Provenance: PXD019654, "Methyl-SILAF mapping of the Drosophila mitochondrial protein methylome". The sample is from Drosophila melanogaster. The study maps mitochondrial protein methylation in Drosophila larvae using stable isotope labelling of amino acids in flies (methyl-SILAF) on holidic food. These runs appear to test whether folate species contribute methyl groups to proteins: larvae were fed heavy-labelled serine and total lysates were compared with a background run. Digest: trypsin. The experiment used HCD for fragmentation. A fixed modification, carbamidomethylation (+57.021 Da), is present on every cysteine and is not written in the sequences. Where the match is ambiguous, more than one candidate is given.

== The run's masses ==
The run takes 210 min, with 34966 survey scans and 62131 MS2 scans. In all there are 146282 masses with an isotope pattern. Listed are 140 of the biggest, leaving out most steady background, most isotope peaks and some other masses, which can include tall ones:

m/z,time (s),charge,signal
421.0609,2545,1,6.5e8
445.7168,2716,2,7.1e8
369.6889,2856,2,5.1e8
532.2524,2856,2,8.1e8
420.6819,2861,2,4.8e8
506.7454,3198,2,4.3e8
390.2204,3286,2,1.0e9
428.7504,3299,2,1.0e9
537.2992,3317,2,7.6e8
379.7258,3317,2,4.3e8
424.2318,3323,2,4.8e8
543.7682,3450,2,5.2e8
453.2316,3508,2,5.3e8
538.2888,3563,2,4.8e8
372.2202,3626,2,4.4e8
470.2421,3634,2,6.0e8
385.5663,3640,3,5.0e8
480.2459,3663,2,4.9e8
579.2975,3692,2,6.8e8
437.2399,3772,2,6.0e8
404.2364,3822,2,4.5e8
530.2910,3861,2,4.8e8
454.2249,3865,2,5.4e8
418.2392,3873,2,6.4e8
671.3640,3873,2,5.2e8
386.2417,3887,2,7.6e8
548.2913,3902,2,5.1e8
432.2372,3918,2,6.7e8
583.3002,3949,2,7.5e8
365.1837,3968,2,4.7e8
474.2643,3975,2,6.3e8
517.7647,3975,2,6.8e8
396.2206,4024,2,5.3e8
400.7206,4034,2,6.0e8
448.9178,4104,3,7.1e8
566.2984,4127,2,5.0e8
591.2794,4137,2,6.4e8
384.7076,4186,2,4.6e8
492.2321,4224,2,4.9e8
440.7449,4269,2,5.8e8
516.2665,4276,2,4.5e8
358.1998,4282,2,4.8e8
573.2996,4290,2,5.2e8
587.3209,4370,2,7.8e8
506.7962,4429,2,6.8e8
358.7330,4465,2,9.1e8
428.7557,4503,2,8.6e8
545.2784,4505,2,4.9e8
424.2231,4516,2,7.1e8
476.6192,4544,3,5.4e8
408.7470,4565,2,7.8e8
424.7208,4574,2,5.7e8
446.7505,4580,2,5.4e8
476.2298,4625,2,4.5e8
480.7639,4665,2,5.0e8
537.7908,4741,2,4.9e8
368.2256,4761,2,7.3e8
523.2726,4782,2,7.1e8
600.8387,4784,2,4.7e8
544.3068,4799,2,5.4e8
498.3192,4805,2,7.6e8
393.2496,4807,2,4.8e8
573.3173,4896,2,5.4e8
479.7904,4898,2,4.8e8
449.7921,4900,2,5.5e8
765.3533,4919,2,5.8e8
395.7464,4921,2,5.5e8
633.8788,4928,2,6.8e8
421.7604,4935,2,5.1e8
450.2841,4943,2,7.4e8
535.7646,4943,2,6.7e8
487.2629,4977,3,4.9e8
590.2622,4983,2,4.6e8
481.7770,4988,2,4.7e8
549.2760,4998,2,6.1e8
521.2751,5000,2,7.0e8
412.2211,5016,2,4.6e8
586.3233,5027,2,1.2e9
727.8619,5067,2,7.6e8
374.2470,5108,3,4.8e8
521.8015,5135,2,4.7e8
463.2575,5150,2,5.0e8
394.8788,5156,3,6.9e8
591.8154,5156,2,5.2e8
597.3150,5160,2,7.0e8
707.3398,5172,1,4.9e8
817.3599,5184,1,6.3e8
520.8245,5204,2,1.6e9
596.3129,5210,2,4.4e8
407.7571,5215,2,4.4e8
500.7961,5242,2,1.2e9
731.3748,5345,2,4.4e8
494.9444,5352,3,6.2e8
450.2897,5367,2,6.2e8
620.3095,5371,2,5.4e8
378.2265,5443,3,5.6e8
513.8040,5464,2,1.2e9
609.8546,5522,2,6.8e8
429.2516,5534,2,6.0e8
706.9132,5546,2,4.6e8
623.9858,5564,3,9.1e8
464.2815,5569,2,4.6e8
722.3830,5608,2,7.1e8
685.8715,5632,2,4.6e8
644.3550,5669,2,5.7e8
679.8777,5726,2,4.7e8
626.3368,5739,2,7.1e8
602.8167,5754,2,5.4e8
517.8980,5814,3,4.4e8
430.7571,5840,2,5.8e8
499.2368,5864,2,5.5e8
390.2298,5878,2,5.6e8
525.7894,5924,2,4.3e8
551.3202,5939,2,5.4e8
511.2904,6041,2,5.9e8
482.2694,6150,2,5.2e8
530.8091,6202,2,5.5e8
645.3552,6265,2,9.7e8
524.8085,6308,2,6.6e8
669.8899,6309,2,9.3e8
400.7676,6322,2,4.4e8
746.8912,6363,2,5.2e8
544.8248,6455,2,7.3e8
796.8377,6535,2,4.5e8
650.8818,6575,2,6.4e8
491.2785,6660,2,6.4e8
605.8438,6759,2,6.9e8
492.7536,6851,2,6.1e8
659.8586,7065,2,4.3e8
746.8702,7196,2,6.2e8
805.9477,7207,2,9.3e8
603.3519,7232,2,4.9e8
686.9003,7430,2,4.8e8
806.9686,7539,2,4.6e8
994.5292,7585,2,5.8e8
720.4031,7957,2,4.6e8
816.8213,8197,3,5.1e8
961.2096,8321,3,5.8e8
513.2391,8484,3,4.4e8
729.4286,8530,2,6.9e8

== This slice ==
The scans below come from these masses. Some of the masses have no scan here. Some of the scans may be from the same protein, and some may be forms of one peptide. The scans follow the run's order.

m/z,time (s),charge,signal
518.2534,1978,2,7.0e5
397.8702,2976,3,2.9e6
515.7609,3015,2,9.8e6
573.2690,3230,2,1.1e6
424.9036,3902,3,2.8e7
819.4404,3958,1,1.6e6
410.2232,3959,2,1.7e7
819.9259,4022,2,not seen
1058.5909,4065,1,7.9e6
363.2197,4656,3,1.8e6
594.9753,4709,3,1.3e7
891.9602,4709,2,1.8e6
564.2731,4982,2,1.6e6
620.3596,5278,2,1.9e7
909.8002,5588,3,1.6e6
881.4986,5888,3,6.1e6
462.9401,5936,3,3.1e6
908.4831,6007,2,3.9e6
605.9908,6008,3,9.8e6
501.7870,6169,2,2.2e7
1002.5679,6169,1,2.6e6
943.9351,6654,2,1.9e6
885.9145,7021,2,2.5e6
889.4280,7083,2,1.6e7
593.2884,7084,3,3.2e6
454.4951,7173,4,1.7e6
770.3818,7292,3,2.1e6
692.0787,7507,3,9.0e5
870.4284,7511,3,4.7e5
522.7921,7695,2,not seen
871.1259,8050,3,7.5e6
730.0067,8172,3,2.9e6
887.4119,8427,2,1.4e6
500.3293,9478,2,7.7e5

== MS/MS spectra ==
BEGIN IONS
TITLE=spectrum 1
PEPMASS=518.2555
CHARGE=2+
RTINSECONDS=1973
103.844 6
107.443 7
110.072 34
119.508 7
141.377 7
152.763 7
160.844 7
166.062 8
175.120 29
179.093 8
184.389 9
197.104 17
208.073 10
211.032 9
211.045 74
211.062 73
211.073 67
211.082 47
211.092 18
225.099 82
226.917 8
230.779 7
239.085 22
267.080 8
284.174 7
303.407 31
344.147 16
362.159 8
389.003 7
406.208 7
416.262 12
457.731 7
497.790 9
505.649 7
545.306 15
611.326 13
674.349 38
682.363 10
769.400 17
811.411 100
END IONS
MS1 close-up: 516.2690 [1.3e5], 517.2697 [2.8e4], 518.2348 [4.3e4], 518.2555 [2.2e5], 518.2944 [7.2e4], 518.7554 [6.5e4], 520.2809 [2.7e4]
Annotated peaks: 175.120 = y_1, 416.262 = y_3, 545.306 = y_4, 674.349 = y_5, 811.411 = y_6, 406.208 = y_6^2+, 225.099 = b_2, 362.159 = b_3, 344.147 = b_3-H2O, 197.104 = a_2, 110.072 = immonium H
Peptide: SHHEELQR (99%)

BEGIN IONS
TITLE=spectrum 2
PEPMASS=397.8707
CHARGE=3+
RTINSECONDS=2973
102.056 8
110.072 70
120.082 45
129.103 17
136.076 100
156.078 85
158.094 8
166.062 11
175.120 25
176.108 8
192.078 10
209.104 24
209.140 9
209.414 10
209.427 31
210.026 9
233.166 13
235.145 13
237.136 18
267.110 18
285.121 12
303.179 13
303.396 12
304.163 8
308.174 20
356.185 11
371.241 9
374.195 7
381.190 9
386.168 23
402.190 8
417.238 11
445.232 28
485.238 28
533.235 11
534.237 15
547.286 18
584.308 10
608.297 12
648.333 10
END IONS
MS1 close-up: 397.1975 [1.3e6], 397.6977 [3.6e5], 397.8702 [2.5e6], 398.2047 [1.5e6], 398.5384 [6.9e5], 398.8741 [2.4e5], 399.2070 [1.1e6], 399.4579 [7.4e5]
Annotated peaks: none
Peptide: unidentified

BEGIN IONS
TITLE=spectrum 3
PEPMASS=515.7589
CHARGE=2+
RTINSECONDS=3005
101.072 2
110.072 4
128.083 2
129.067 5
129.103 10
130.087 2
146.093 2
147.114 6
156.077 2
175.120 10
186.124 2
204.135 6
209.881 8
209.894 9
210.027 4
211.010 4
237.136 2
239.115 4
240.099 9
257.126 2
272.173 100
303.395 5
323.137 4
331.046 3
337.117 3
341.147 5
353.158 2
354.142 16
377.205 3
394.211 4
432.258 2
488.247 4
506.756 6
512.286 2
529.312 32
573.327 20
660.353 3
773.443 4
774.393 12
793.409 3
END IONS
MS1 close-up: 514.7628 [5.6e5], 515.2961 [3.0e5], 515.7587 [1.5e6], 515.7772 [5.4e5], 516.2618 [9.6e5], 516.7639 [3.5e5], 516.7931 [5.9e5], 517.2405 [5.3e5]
Annotated peaks: 175.120 = y_1, 432.258 = y_4, 529.312 = y_5, 660.353 = y_6, 774.393 = y_7, 257.126 = b_2, 512.286 = y_5-NH3, 239.115 = b_2-H2O, 240.099 = b_2-NH3, 353.158 = b_3-H2O, 354.142 = b_3-NH3, 101.072 = a_1, 506.756 = p-H2O^2+
Peptide: QQNMPGTVR (99%)

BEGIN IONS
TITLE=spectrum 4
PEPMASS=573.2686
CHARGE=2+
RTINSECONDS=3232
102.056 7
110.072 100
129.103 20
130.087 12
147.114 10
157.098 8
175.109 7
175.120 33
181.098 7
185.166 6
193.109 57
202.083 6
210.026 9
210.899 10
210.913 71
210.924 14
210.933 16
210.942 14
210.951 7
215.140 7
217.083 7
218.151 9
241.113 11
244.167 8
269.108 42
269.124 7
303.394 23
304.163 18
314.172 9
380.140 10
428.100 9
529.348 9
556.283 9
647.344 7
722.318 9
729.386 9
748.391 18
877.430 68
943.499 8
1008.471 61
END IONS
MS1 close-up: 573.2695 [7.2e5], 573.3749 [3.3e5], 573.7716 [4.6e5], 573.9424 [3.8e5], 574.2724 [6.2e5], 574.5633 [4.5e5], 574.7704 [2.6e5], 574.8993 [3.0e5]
Annotated peaks: 175.120 = y_1, 304.163 = y_2, 647.344 = y_5, 748.391 = y_6, 877.430 = y_7, 1008.471 = y_8, 269.108 = b_2, 380.140 = b_3-H2O, 241.113 = a_2, 215.140 = int(TL), 102.056 = immonium E, 110.072 = immonium H
Peptide: HMETLTEER (99%)

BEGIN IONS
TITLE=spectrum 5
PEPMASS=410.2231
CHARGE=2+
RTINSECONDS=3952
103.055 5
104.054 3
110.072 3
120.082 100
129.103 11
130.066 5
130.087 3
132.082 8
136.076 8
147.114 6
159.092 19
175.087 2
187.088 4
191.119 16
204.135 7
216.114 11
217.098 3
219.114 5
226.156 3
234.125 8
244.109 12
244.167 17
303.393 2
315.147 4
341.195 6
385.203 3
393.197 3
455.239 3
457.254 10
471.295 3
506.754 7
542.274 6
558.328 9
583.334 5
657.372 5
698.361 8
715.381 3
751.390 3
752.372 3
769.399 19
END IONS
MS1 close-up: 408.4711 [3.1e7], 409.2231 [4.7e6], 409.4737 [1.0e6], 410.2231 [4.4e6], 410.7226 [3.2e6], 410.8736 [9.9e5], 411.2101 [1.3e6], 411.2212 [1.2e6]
Annotated peaks: 147.114 = y_1, 244.167 = y_2, 471.295 = y_4, 558.328 = y_5, 129.103 = y_1-H2O, 130.087 = y_1-NH3, 226.156 = y_2-H2O, 244.109 = b_2-H2O, 234.125 = a_2, 120.082 = immonium F
Peptide: NFSNLPK (98%)

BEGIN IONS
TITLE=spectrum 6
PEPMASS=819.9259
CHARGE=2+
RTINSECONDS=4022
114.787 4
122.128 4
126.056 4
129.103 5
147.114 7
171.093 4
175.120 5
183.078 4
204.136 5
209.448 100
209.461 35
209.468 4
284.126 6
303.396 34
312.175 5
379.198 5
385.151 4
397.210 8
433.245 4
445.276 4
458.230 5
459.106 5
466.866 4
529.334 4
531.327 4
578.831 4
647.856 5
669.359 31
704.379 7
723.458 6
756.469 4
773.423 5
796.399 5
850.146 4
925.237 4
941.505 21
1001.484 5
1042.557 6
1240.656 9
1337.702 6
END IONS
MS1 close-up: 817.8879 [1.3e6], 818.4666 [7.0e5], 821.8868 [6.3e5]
Annotated peaks: 147.114 = y_1, 204.136 = y_2, 433.245 = y_5, 773.423 = y_9, 941.505 = y_11, 1042.557 = y_12, 1240.656 = y_14, 1337.702 = y_15, 669.359 = y_15^2+, 129.103 = y_1-H2O, 183.078 = b_2-H2O, 284.126 = b_3-H2O, 397.210 = int(TPPT)
Peptide: [Acetyl]-SATPPTTPAPTAAASAGK (90%)

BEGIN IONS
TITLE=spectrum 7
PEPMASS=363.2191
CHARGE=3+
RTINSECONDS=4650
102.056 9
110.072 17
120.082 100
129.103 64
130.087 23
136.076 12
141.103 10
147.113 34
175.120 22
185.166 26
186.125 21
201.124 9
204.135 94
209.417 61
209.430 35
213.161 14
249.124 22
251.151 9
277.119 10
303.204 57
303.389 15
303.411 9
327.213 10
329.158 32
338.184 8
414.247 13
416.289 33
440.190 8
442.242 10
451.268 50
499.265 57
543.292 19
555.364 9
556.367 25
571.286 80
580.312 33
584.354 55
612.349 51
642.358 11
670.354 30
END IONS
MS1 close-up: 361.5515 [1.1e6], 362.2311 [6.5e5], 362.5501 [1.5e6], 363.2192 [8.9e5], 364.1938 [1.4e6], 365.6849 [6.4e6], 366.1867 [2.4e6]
Annotated peaks: 147.113 = y_1, 204.135 = y_2, 303.204 = y_3, 416.289 = y_4, 329.158 = b_3, 442.242 = b_4, 571.286 = b_5, 670.354 = b_6, 129.103 = y_1-H2O, 130.087 = y_1-NH3, 186.125 = y_2-H2O, 414.247 = a_4, 543.292 = a_5, 642.358 = a_6, 102.056 = immonium E
Peptide: GDRIEVLVGK isolated at M+2 (99%)

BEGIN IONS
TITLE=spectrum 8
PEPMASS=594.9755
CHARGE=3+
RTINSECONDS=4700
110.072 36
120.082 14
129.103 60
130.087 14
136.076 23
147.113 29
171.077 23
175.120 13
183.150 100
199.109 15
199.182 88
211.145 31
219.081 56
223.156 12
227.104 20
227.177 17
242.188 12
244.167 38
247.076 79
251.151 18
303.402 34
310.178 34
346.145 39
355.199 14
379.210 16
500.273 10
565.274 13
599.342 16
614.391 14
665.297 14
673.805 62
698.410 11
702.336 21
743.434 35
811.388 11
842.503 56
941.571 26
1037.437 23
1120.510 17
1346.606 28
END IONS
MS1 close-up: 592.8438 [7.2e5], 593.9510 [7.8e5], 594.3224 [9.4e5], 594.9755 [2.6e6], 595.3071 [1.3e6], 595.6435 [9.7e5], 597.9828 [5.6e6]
Annotated peaks: 147.113 = y_1, 310.178 = y_2, 1120.510 = y_9, 1346.606 = y_11, 673.805 = y_11^2+, 227.177 = b_2, 129.103 = y_1-H2O, 130.087 = y_1-NH3, 665.297 = y_11-NH3^2+, 199.182 = a_2, 110.072 = immonium H, 136.076 = immonium Y
Peptide: IIPIPETNNQTHDYK (90%)

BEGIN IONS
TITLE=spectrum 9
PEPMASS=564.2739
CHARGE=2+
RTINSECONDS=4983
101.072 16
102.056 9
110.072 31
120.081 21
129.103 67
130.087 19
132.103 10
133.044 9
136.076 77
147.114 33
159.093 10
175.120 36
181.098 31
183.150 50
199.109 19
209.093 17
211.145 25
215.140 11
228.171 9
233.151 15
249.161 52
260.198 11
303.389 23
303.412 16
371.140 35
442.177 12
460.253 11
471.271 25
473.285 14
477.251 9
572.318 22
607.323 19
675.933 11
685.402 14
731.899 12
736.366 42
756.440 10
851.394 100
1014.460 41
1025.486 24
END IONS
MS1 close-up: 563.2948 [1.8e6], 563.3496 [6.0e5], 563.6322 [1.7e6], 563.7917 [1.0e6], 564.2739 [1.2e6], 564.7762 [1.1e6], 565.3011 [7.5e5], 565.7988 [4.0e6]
Annotated peaks: none
Peptide: no confident match

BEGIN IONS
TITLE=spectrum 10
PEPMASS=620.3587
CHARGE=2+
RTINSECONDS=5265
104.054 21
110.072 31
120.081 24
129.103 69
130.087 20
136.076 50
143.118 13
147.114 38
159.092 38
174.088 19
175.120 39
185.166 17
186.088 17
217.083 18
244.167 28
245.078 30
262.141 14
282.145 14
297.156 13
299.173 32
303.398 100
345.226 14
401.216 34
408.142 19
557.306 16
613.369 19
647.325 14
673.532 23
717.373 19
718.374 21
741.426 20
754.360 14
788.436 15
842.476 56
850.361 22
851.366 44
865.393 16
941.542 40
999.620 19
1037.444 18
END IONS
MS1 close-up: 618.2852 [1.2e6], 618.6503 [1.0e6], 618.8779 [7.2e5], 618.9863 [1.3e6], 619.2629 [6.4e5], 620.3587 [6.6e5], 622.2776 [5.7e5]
Annotated peaks: 175.120 = y_1, 401.216 = y_3, 613.369 = y_5, 741.426 = y_6, 842.476 = y_7, 941.542 = y_8, 186.088 = b_2, 299.173 = b_3, 282.145 = b_3-NH3
Peptide: QGIVTQVIPER (99%)

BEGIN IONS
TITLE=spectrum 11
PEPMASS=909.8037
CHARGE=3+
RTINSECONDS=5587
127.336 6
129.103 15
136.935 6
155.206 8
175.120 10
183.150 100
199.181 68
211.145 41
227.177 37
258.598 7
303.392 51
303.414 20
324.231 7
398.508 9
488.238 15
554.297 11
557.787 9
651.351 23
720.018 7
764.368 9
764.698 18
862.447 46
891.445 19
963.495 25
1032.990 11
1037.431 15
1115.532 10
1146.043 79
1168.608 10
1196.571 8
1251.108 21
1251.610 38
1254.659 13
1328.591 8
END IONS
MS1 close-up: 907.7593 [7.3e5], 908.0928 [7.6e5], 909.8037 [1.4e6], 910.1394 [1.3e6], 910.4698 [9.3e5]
Relative to scan 8, the neutral mass is about 944.48 Da heavier. Shared peaks include that scan's b_2. Moved by the same mass, divided by the ion's charge: scan 8's y_2 to 1254.659 (y_10 here), y_11^2+ to 1146.043 (y_19^2+ here).
Annotated peaks: 175.120 = y_1, 651.351 = y_5, 862.447 = y_7, 963.495 = y_8, 1254.659 = y_10, 1032.990 = y_17^2+, 1146.043 = y_19^2+, 1251.108 = y_21^2+, 227.177 = b_2, 324.231 = b_3, 199.181 = a_2, 183.150 = int(IP-CO), 211.145 = int(IP), 1251.610 = y_21^2+ isotope
Peptide: IIPIPETNNQTHDYKTPNAYIER (90%)

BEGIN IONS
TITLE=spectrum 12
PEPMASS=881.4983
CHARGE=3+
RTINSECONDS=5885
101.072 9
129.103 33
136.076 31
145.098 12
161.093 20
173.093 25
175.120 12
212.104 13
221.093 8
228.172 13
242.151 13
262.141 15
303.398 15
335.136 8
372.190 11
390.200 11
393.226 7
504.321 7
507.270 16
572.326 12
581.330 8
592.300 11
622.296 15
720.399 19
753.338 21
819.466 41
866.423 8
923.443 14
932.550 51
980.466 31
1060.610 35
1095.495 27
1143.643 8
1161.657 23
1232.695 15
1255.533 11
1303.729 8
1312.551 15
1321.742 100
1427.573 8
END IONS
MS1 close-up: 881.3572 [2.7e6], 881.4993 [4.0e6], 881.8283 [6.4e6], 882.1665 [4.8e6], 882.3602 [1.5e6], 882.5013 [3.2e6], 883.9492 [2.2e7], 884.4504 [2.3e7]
Annotated peaks: none
Peptide: unknown

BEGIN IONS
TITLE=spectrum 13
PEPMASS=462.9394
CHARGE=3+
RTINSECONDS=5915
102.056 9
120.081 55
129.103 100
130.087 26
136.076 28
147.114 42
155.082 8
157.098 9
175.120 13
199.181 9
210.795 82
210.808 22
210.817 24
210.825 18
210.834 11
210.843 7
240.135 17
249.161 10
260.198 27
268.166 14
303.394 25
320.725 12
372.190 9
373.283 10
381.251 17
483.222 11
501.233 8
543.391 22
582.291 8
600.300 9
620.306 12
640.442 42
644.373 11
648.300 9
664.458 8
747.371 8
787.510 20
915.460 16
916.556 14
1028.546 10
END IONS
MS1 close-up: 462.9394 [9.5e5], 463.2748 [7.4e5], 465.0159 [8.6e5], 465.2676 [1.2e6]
Annotated peaks: 147.114 = y_1, 260.198 = y_2, 373.283 = y_3, 543.391 = y_5, 640.442 = y_6, 320.725 = y_6^2+, 787.510 = y_7, 916.556 = y_8, 644.373 = y_12^2+, 157.098 = b_2, 600.300 = b_6, 747.371 = b_7, 130.087 = y_1-NH3, 582.291 = b_6-H2O, 129.103 = a_2, 155.082 = int(PG), 268.166 = int(PGI), 372.190 = int(GGEK), 381.251 = int(PGII), 102.056 = immonium E, 120.081 = immonium F
Peptide: VGGEKEFPGIIIK (99%)

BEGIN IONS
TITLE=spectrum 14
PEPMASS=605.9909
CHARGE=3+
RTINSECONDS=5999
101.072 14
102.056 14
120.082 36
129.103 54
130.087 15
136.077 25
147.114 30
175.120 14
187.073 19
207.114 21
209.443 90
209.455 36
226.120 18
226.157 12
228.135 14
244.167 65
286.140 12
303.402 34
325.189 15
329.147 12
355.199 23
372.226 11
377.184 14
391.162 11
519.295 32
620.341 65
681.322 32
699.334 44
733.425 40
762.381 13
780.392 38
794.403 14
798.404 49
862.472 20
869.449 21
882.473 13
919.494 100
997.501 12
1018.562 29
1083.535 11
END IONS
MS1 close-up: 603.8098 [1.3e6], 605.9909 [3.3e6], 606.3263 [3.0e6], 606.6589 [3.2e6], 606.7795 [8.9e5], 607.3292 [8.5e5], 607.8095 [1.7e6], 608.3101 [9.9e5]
Annotated peaks: 147.114 = y_1, 244.167 = y_2, 372.226 = y_3, 519.295 = y_4, 620.341 = y_5, 733.425 = y_6, 862.472 = y_7, 919.494 = y_8, 1018.562 = y_9, 286.140 = b_5^2+, 699.334 = b_7, 798.404 = b_8, 1083.535 = b_11, 129.103 = y_1-H2O, 130.087 = y_1-NH3, 226.157 = y_2-H2O, 355.199 = y_3-NH3, 681.322 = b_7-H2O, 780.392 = b_8-H2O, 102.056 = a_1, 187.073 = int(GE), 226.120 = int(QP), 228.135 = int(GAV), 325.189 = int(PGAV), 377.184 = int(TFQ), 101.072 = immonium Q, 120.082 = immonium F
Peptide: EKDTPGAVVGEITFQPK (99%)

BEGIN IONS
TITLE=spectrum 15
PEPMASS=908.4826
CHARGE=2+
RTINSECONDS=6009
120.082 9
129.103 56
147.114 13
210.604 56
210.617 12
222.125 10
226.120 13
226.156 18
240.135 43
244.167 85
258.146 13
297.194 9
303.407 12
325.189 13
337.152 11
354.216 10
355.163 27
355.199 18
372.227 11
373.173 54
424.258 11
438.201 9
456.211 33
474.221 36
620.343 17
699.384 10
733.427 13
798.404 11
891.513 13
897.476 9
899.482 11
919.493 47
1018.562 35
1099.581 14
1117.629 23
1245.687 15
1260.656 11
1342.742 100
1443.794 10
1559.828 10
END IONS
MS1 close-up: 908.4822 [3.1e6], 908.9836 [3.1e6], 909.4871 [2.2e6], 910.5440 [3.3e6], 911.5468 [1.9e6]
The same neutral mass as scan 14, at another charge and at about the same time. Recurring here: scan 14's b_8, y_1, y_2, y_3, y_5, y_6, y_8 and y_9.
Annotated peaks: 147.114 = y_1, 244.167 = y_2, 372.227 = y_3, 620.343 = y_5, 733.427 = y_6, 919.493 = y_8, 1018.562 = y_9, 1117.629 = y_10, 1245.687 = y_12, 1342.742 = y_13, 1443.794 = y_14, 258.146 = b_2, 373.173 = b_3, 474.221 = b_4, 798.404 = b_8, 897.476 = b_9, 129.103 = y_1-H2O, 226.156 = y_2-H2O, 354.216 = y_3-H2O, 355.199 = y_3-NH3, 240.135 = b_2-H2O, 355.163 = b_3-H2O, 456.211 = b_4-H2O, 899.482 = p-H2O^2+, 226.120 = int(QP), 325.189 = int(PGAV), 424.258 = int(PGAVV), 120.082 = immonium F
Peptide: EKDTPGAVVGEITFQPK (99%)

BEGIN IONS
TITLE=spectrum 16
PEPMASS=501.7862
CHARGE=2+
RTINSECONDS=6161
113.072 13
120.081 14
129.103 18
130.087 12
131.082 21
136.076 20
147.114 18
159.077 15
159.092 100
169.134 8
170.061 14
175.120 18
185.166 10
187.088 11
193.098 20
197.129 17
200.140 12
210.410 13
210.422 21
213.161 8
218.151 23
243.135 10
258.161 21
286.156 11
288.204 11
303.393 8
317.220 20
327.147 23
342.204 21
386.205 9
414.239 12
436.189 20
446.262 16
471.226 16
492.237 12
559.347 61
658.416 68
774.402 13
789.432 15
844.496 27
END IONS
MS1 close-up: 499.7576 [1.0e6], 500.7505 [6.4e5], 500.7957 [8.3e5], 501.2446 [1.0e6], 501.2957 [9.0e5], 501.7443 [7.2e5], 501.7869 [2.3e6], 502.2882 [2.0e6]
Annotated peaks: 147.114 = y_1, 218.151 = y_2, 317.220 = y_3, 446.262 = y_4, 559.347 = y_5, 658.416 = y_6, 844.496 = y_7, 159.077 = b_2, 129.103 = y_1-H2O, 130.087 = y_1-NH3, 200.140 = y_2-H2O, 414.239 = y_7-NH3^2+, 327.147 = b_3-H2O, 131.082 = a_2, 185.166 = int(VL-CO), 213.161 = int(VL), 243.135 = int(LE), 258.161 = int(WV-CO), 286.156 = int(WV), 342.204 = int(VLE), 159.092 = immonium W
Peptide: GTWVLEVAK (99%)

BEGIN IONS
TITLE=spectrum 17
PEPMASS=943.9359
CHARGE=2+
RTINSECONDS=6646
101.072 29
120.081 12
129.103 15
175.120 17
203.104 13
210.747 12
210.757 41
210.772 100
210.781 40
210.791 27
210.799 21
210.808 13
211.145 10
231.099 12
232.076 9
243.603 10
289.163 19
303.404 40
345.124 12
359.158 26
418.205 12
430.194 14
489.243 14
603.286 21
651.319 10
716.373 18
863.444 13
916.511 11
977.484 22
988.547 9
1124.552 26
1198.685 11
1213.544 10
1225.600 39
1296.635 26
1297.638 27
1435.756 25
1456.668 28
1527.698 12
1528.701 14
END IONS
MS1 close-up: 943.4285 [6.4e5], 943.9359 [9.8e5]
Annotated peaks: 175.120 = y_1, 289.163 = y_2, 418.205 = y_3, 489.243 = y_4, 603.286 = y_5, 716.373 = y_6, 863.444 = y_7, 977.484 = y_8, 1124.552 = y_9, 1225.600 = y_10, 1296.635 = y_11, 1456.668 = y_12, 1527.698 = y_13, 231.099 = b_2, 359.158 = b_3, 430.194 = b_4, 203.104 = a_2, 232.076 = int(AC), 101.072 = immonium Q, 120.081 = immonium F, 1297.638 = y_11 isotope, 1528.701 = y_13 isotope
Peptide: TEQACATFNFLNAENR isolated at M+1 (99%)

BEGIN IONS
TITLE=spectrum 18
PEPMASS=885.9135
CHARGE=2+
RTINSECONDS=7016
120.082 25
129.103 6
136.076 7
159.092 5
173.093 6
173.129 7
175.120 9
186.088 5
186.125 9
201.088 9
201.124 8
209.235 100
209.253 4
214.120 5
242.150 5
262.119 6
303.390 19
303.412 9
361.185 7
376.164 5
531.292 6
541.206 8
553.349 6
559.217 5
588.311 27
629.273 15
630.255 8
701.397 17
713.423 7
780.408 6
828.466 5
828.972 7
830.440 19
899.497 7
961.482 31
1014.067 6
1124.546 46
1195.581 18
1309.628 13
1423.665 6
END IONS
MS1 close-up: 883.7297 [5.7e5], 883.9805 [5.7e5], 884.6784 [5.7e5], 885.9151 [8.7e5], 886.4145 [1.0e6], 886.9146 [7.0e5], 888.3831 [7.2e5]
Annotated peaks: 175.120 = y_1, 361.185 = y_3, 531.292 = y_5, 588.311 = y_6, 701.397 = y_7, 830.440 = y_8, 961.482 = y_9, 1124.546 = y_10, 1195.581 = y_11, 1309.628 = y_12, 1423.665 = y_13, 201.088 = b_2, 559.217 = b_5-NH3, 629.273 = b_6-H2O, 630.255 = b_6-NH3, 173.093 = a_2, 186.088 = int(NA), 262.119 = int(FN), 376.164 = int(FNN), 120.082 = immonium F, 136.076 = immonium Y
Peptide: EAFNNAYMELGGLGER (99%)

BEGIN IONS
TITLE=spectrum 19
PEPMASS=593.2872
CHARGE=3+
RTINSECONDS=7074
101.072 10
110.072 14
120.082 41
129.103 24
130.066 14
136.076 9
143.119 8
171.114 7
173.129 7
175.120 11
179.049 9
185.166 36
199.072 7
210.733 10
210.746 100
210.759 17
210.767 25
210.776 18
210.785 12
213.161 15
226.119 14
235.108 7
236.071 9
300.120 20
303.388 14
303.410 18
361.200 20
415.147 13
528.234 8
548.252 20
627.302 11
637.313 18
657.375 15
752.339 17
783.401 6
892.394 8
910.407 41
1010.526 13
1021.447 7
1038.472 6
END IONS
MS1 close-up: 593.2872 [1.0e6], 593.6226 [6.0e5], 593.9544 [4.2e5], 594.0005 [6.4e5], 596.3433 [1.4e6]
Annotated peaks: 175.120 = y_1, 361.200 = y_2, 637.313 = y_4, 752.339 = y_5, 910.407 = y_7, 1038.472 = y_8, 213.161 = b_2, 627.302 = b_6, 892.394 = y_7-H2O, 1021.447 = y_8-NH3, 185.166 = a_2, 300.120 = int(DPS), 415.147 = int(DPSD), 101.072 = immonium Q, 120.082 = immonium F
Peptide: LVDPSDLQGTDFEWR (99%)

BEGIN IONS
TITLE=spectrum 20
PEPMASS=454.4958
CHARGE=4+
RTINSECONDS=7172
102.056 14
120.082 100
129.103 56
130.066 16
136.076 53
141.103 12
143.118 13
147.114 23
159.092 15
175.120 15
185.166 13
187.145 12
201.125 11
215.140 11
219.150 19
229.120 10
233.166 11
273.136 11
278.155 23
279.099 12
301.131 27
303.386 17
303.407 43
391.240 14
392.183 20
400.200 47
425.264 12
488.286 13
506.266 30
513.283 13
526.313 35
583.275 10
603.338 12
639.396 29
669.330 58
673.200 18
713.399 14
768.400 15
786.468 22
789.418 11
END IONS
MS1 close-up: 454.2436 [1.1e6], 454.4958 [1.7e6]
Annotated peaks: 147.114 = y_1, 603.338 = y_4, 789.418 = y_5, 301.131 = b_2, 400.200 = b_3, 513.283 = b_4, 129.103 = y_1-H2O, 273.136 = a_2, 102.056 = immonium E, 136.076 = immonium Y, 159.092 = immonium W
Peptide: NWVIVEGLNWHYRK isolated at M+1 (90%)

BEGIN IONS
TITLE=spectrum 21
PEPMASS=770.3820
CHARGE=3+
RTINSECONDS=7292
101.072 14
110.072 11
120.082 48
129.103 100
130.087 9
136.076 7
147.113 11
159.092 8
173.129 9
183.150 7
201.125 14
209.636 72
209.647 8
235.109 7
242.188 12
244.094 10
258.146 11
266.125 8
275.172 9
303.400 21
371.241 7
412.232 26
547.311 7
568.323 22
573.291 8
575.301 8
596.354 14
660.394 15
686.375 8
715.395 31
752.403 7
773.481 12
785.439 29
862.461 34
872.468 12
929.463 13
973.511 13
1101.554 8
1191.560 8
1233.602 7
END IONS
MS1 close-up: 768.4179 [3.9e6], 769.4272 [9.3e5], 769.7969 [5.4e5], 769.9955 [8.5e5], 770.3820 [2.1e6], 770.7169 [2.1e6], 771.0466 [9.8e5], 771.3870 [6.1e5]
Annotated peaks: none
Peptide: unknown
Some peaks fit a peptide that may have been co-isolated: LSGSQDLLDHKEQSSVSETDKGISSTDVQLLSEALK (5+), giving 147.113 = y_1, 201.125 = b_2, 258.146 = b_3, 547.311 = y_5, 660.394 = y_6, 773.481 = y_7, 929.463 = b_9

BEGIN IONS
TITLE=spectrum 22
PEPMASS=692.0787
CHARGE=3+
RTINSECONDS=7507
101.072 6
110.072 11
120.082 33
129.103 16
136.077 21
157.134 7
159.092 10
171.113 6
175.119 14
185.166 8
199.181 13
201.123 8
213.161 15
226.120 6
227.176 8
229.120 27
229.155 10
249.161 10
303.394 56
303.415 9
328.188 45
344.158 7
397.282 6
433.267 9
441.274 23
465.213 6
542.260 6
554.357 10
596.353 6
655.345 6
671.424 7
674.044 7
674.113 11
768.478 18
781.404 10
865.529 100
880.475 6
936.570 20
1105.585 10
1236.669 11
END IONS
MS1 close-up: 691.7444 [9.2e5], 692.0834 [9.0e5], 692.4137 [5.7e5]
Annotated peaks: 175.119 = y_1, 671.424 = y_6, 768.478 = y_7, 865.529 = y_8, 433.267 = y_8^2+, 936.570 = y_9, 1236.669 = y_12, 229.120 = b_2, 328.188 = b_3, 441.274 = b_4, 554.357 = b_5, 201.123 = a_2, 171.113 = int(IG), 185.166 = int(VL-CO), 199.181 = int(LI-CO), 213.161 = int(VL), 227.176 = int(LI), 397.282 = int(LIIG), 101.072 = immonium Q
Peptide: IDVLIIGIGDQAPPPALSKR isolated at M+1 (99%)

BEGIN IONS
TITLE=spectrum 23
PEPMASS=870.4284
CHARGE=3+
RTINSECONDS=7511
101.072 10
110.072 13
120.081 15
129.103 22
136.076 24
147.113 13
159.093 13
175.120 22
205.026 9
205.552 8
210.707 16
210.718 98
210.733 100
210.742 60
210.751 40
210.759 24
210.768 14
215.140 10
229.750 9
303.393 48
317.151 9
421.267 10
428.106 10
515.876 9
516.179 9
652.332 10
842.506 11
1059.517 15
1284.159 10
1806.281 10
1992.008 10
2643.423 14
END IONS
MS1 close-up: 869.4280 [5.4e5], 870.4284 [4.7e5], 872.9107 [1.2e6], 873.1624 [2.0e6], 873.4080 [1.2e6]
Annotated peaks: none
Peptide: unassigned

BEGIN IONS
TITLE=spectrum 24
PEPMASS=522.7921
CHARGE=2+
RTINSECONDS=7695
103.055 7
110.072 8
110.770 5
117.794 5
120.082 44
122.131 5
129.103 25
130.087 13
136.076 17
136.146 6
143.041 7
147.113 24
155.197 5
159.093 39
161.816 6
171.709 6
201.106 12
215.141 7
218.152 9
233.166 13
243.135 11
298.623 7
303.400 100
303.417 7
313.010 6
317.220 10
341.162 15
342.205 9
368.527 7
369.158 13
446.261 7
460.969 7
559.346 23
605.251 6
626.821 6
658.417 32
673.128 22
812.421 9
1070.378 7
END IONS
Compared with scan 16, this peptide measures about 42.01 Da heavier. The peaks in common include scan 16's y_1, y_2, y_3, y_4, y_5 and y_6.
Annotated peaks: 147.113 = y_1, 218.152 = y_2, 317.220 = y_3, 446.261 = y_4, 559.346 = y_5, 658.417 = y_6, 129.103 = y_1-H2O, 130.087 = y_1-NH3, 369.158 = b_3-H2O, 342.205 = int(VLE), 159.093 = immonium W
Peptide: [Acetyl]-GTWVLEVAK (99%)

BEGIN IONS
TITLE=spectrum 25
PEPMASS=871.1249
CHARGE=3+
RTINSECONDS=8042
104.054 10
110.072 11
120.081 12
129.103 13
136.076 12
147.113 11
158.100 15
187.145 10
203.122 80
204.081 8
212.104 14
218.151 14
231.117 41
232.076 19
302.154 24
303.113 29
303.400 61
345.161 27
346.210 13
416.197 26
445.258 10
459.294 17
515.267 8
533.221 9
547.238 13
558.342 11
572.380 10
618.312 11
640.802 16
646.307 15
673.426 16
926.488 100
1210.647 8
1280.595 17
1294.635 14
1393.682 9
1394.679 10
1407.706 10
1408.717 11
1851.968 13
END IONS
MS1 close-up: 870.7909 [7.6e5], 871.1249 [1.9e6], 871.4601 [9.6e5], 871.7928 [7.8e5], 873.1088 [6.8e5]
Annotated peaks: 147.113 = y_1, 218.151 = y_2, 346.210 = y_3, 459.294 = y_4, 572.380 = y_5, 1294.635 = y_11, 1407.706 = y_12, 1851.968 = y_16, 926.488 = y_16^2+, 231.117 = b_2, 302.154 = b_3, 533.221 = b_5, 646.307 = b_6, 129.103 = y_1-H2O, 203.122 = a_2, 618.312 = a_6, 204.081 = int(AC-CO), 232.076 = int(AC), 303.113 = int(ACA), 345.161 = int(CAL), 416.197 = int(ACAL), 445.258 = int(PPLH), 558.342 = int(PPLHL), 104.054 = immonium M, 110.072 = immonium H, 136.076 = immonium Y, 1408.717 = y_12 isotope
Peptide: MVACALIPPLHLSYNENDILQAK isolated at M+1 (99%)

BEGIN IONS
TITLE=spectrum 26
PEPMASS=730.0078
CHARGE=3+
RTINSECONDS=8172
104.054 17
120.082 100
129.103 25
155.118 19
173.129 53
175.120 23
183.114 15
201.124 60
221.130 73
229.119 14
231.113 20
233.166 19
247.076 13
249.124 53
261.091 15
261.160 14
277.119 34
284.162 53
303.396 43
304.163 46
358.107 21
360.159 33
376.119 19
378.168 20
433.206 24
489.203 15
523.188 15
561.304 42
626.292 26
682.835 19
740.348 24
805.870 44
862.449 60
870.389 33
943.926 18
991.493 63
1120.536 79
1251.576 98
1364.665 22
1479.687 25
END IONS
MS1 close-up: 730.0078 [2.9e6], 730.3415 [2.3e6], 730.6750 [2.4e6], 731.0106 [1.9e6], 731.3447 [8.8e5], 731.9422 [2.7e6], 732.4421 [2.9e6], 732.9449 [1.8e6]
Annotated peaks: 175.120 = y_1, 304.163 = y_2, 433.206 = y_3, 561.304 = y_4, 862.449 = y_7, 991.493 = y_8, 1120.536 = y_9, 1251.576 = y_10, 626.292 = y_10^2+, 1364.665 = y_11, 682.835 = y_11^2+, 1479.687 = y_12, 740.348 = y_12^2+, 805.870 = y_13^2+, 870.389 = y_14^2+, 943.926 = y_15^2+, 201.124 = b_2, 183.114 = b_2-H2O, 284.162 = b_3-H2O, 173.129 = a_2, 221.130 = int(TF-CO), 229.119 = int(DI), 231.113 = int(TF-H2O), 247.076 = int(MD), 249.124 = int(TF), 261.091 = int(EM), 277.119 = int(FE), 358.107 = int(EMD-H2O), 360.159 = int(MDI), 376.119 = int(EMD), 378.168 = int(TFE), 489.203 = int(EMDI), 523.188 = int(FEMD), 104.054 = immonium M, 120.082 = immonium F
Peptide: LSTFEMDIMEEMGIKEER (99%)

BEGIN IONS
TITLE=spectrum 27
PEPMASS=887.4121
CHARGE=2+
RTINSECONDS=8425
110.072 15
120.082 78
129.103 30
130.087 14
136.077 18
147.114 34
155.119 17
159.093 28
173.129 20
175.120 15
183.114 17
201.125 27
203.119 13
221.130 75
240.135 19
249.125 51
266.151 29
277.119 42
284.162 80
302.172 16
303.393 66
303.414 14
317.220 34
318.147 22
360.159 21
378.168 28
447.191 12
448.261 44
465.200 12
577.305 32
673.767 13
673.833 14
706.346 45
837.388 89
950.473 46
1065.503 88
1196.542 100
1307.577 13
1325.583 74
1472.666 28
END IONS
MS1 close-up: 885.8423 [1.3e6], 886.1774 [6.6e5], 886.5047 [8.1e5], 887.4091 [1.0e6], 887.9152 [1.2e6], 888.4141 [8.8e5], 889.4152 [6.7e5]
Relative to scan 26, the neutral mass is about 414.19 Da lighter. The peaks in common include scan 26's b_2. Moved by the same mass: that scan's y_4 to 147.114 (y_1 here), y_7 to 448.261 (y_4 here), y_8 to 577.305 (y_5 here), y_9 to 706.346 (y_6 here), y_10 to 837.388 (y_7 here).
Annotated peaks: 147.114 = y_1, 317.220 = y_3, 448.261 = y_4, 577.305 = y_5, 706.346 = y_6, 837.388 = y_7, 950.473 = y_8, 1065.503 = y_9, 1196.542 = y_10, 1325.583 = y_11, 1472.666 = y_12, 201.125 = b_2, 302.172 = b_3, 129.103 = y_1-H2O, 130.087 = y_1-NH3, 1307.577 = y_11-H2O, 183.114 = b_2-H2O, 284.162 = b_3-H2O, 173.129 = a_2, 221.130 = int(TF-CO), 249.125 = int(TF), 277.119 = int(FE), 360.159 = int(MDI), 378.168 = int(TFE), 465.200 = int(STFE), 120.082 = immonium F
Peptide: LSTFEMDIMEEMGIK (99%)

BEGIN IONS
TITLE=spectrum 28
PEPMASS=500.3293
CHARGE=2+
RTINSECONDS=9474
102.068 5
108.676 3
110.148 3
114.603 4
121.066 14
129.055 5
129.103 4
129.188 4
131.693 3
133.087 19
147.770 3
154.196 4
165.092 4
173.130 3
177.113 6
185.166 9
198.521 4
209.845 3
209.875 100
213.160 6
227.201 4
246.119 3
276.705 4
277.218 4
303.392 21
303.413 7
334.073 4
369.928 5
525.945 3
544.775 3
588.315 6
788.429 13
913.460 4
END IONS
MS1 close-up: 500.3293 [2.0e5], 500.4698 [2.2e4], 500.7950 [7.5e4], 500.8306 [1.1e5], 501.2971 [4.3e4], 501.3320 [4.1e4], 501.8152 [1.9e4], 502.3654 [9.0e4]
Annotated peaks: none
Peptide: no confident match

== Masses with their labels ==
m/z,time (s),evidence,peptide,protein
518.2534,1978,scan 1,SHHEELQR,GEO10187p1 (Q4QPR8)
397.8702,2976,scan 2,unassigned,-
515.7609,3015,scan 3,QQNMPGTVR,mRpL24
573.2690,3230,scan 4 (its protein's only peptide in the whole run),HMETLTEER,"Uncharacterized protein, isoform B (Q9VVK1) (rests on one peptide)"
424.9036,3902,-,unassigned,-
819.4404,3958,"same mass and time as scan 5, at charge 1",NFSNLPK,mRpL24
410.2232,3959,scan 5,NFSNLPK,mRpL24
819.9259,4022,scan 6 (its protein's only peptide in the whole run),[Acetyl]-SATPPTTPAPTAAASAGK,Mpc2b (rests on one peptide)
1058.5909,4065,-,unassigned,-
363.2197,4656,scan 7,GDRIEVLVGK isolated at M+2,mRpL24
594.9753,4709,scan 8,IIPIPETNNQTHDYK,mRpL24
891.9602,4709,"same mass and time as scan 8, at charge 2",IIPIPETNNQTHDYK,mRpL24
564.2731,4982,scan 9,unassigned,-
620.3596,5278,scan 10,QGIVTQVIPER,mRpL24
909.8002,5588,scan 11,IIPIPETNNQTHDYKTPNAYIER,mRpL24
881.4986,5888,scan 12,unassigned,-
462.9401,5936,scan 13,VGGEKEFPGIIIK,mRpL24
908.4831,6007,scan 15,EKDTPGAVVGEITFQPK,mRpL24
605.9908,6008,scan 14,EKDTPGAVVGEITFQPK,mRpL24
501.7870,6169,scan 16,GTWVLEVAK,GEO10187p1 (Q4QPR8)
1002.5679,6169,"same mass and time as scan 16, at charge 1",GTWVLEVAK,GEO10187p1 (Q4QPR8)
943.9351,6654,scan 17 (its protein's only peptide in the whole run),TEQACATFNFLNAENR isolated at M+1,NdufAF3 (rests on one peptide)
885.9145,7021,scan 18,EAFNNAYMELGGLGER,Atpalpha
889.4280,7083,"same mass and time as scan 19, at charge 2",LVDPSDLQGTDFEWR,mRpL24
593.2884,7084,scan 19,LVDPSDLQGTDFEWR,mRpL24
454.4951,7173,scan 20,NWVIVEGLNWHYRK isolated at M+1,mRpL24
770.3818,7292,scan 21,unassigned,-
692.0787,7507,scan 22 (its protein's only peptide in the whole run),IDVLIIGIGDQAPPPALSKR isolated at M+1,NdufAF3 (rests on one peptide)
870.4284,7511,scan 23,unassigned,-
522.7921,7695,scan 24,[Acetyl]-GTWVLEVAK,GEO10187p1 (Q4QPR8)
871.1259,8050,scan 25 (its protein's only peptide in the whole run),MVACALIPPLHLSYNENDILQAK isolated at M+1,NdufAF3 (rests on one peptide)
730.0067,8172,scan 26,LSTFEMDIMEEMGIKEER,mRpL24
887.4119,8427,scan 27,LSTFEMDIMEEMGIK,mRpL24
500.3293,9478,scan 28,unassigned,-

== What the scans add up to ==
- Scans 1, 16 and 24: 2 peptides of GEO10187p1 (Dmel\CG14483, Q4QPR8). These scans cover residues 2-10 and 49-56 of its 82 residues.
- Scans 3, 5, 7, 8, 10, 11, 13, 14, 15, 19, 20, 26 and 27: 12 peptides of Large ribosomal subunit protein uL24m (mRpL24, Q9VMY1). These scans cover residues 13-19, 63-71, 87-96, 101-138, 151-165 and 182-239 of its 247 residues.
- Scans 17, 22 and 25: 3 peptides of NADH dehydrogenase [ubiquinone] 1 alpha subcomplex assembly factor 3 (NdufAF3, Q9W1H9). These scans cover residues 112-131 and 148-186 of its 196 residues.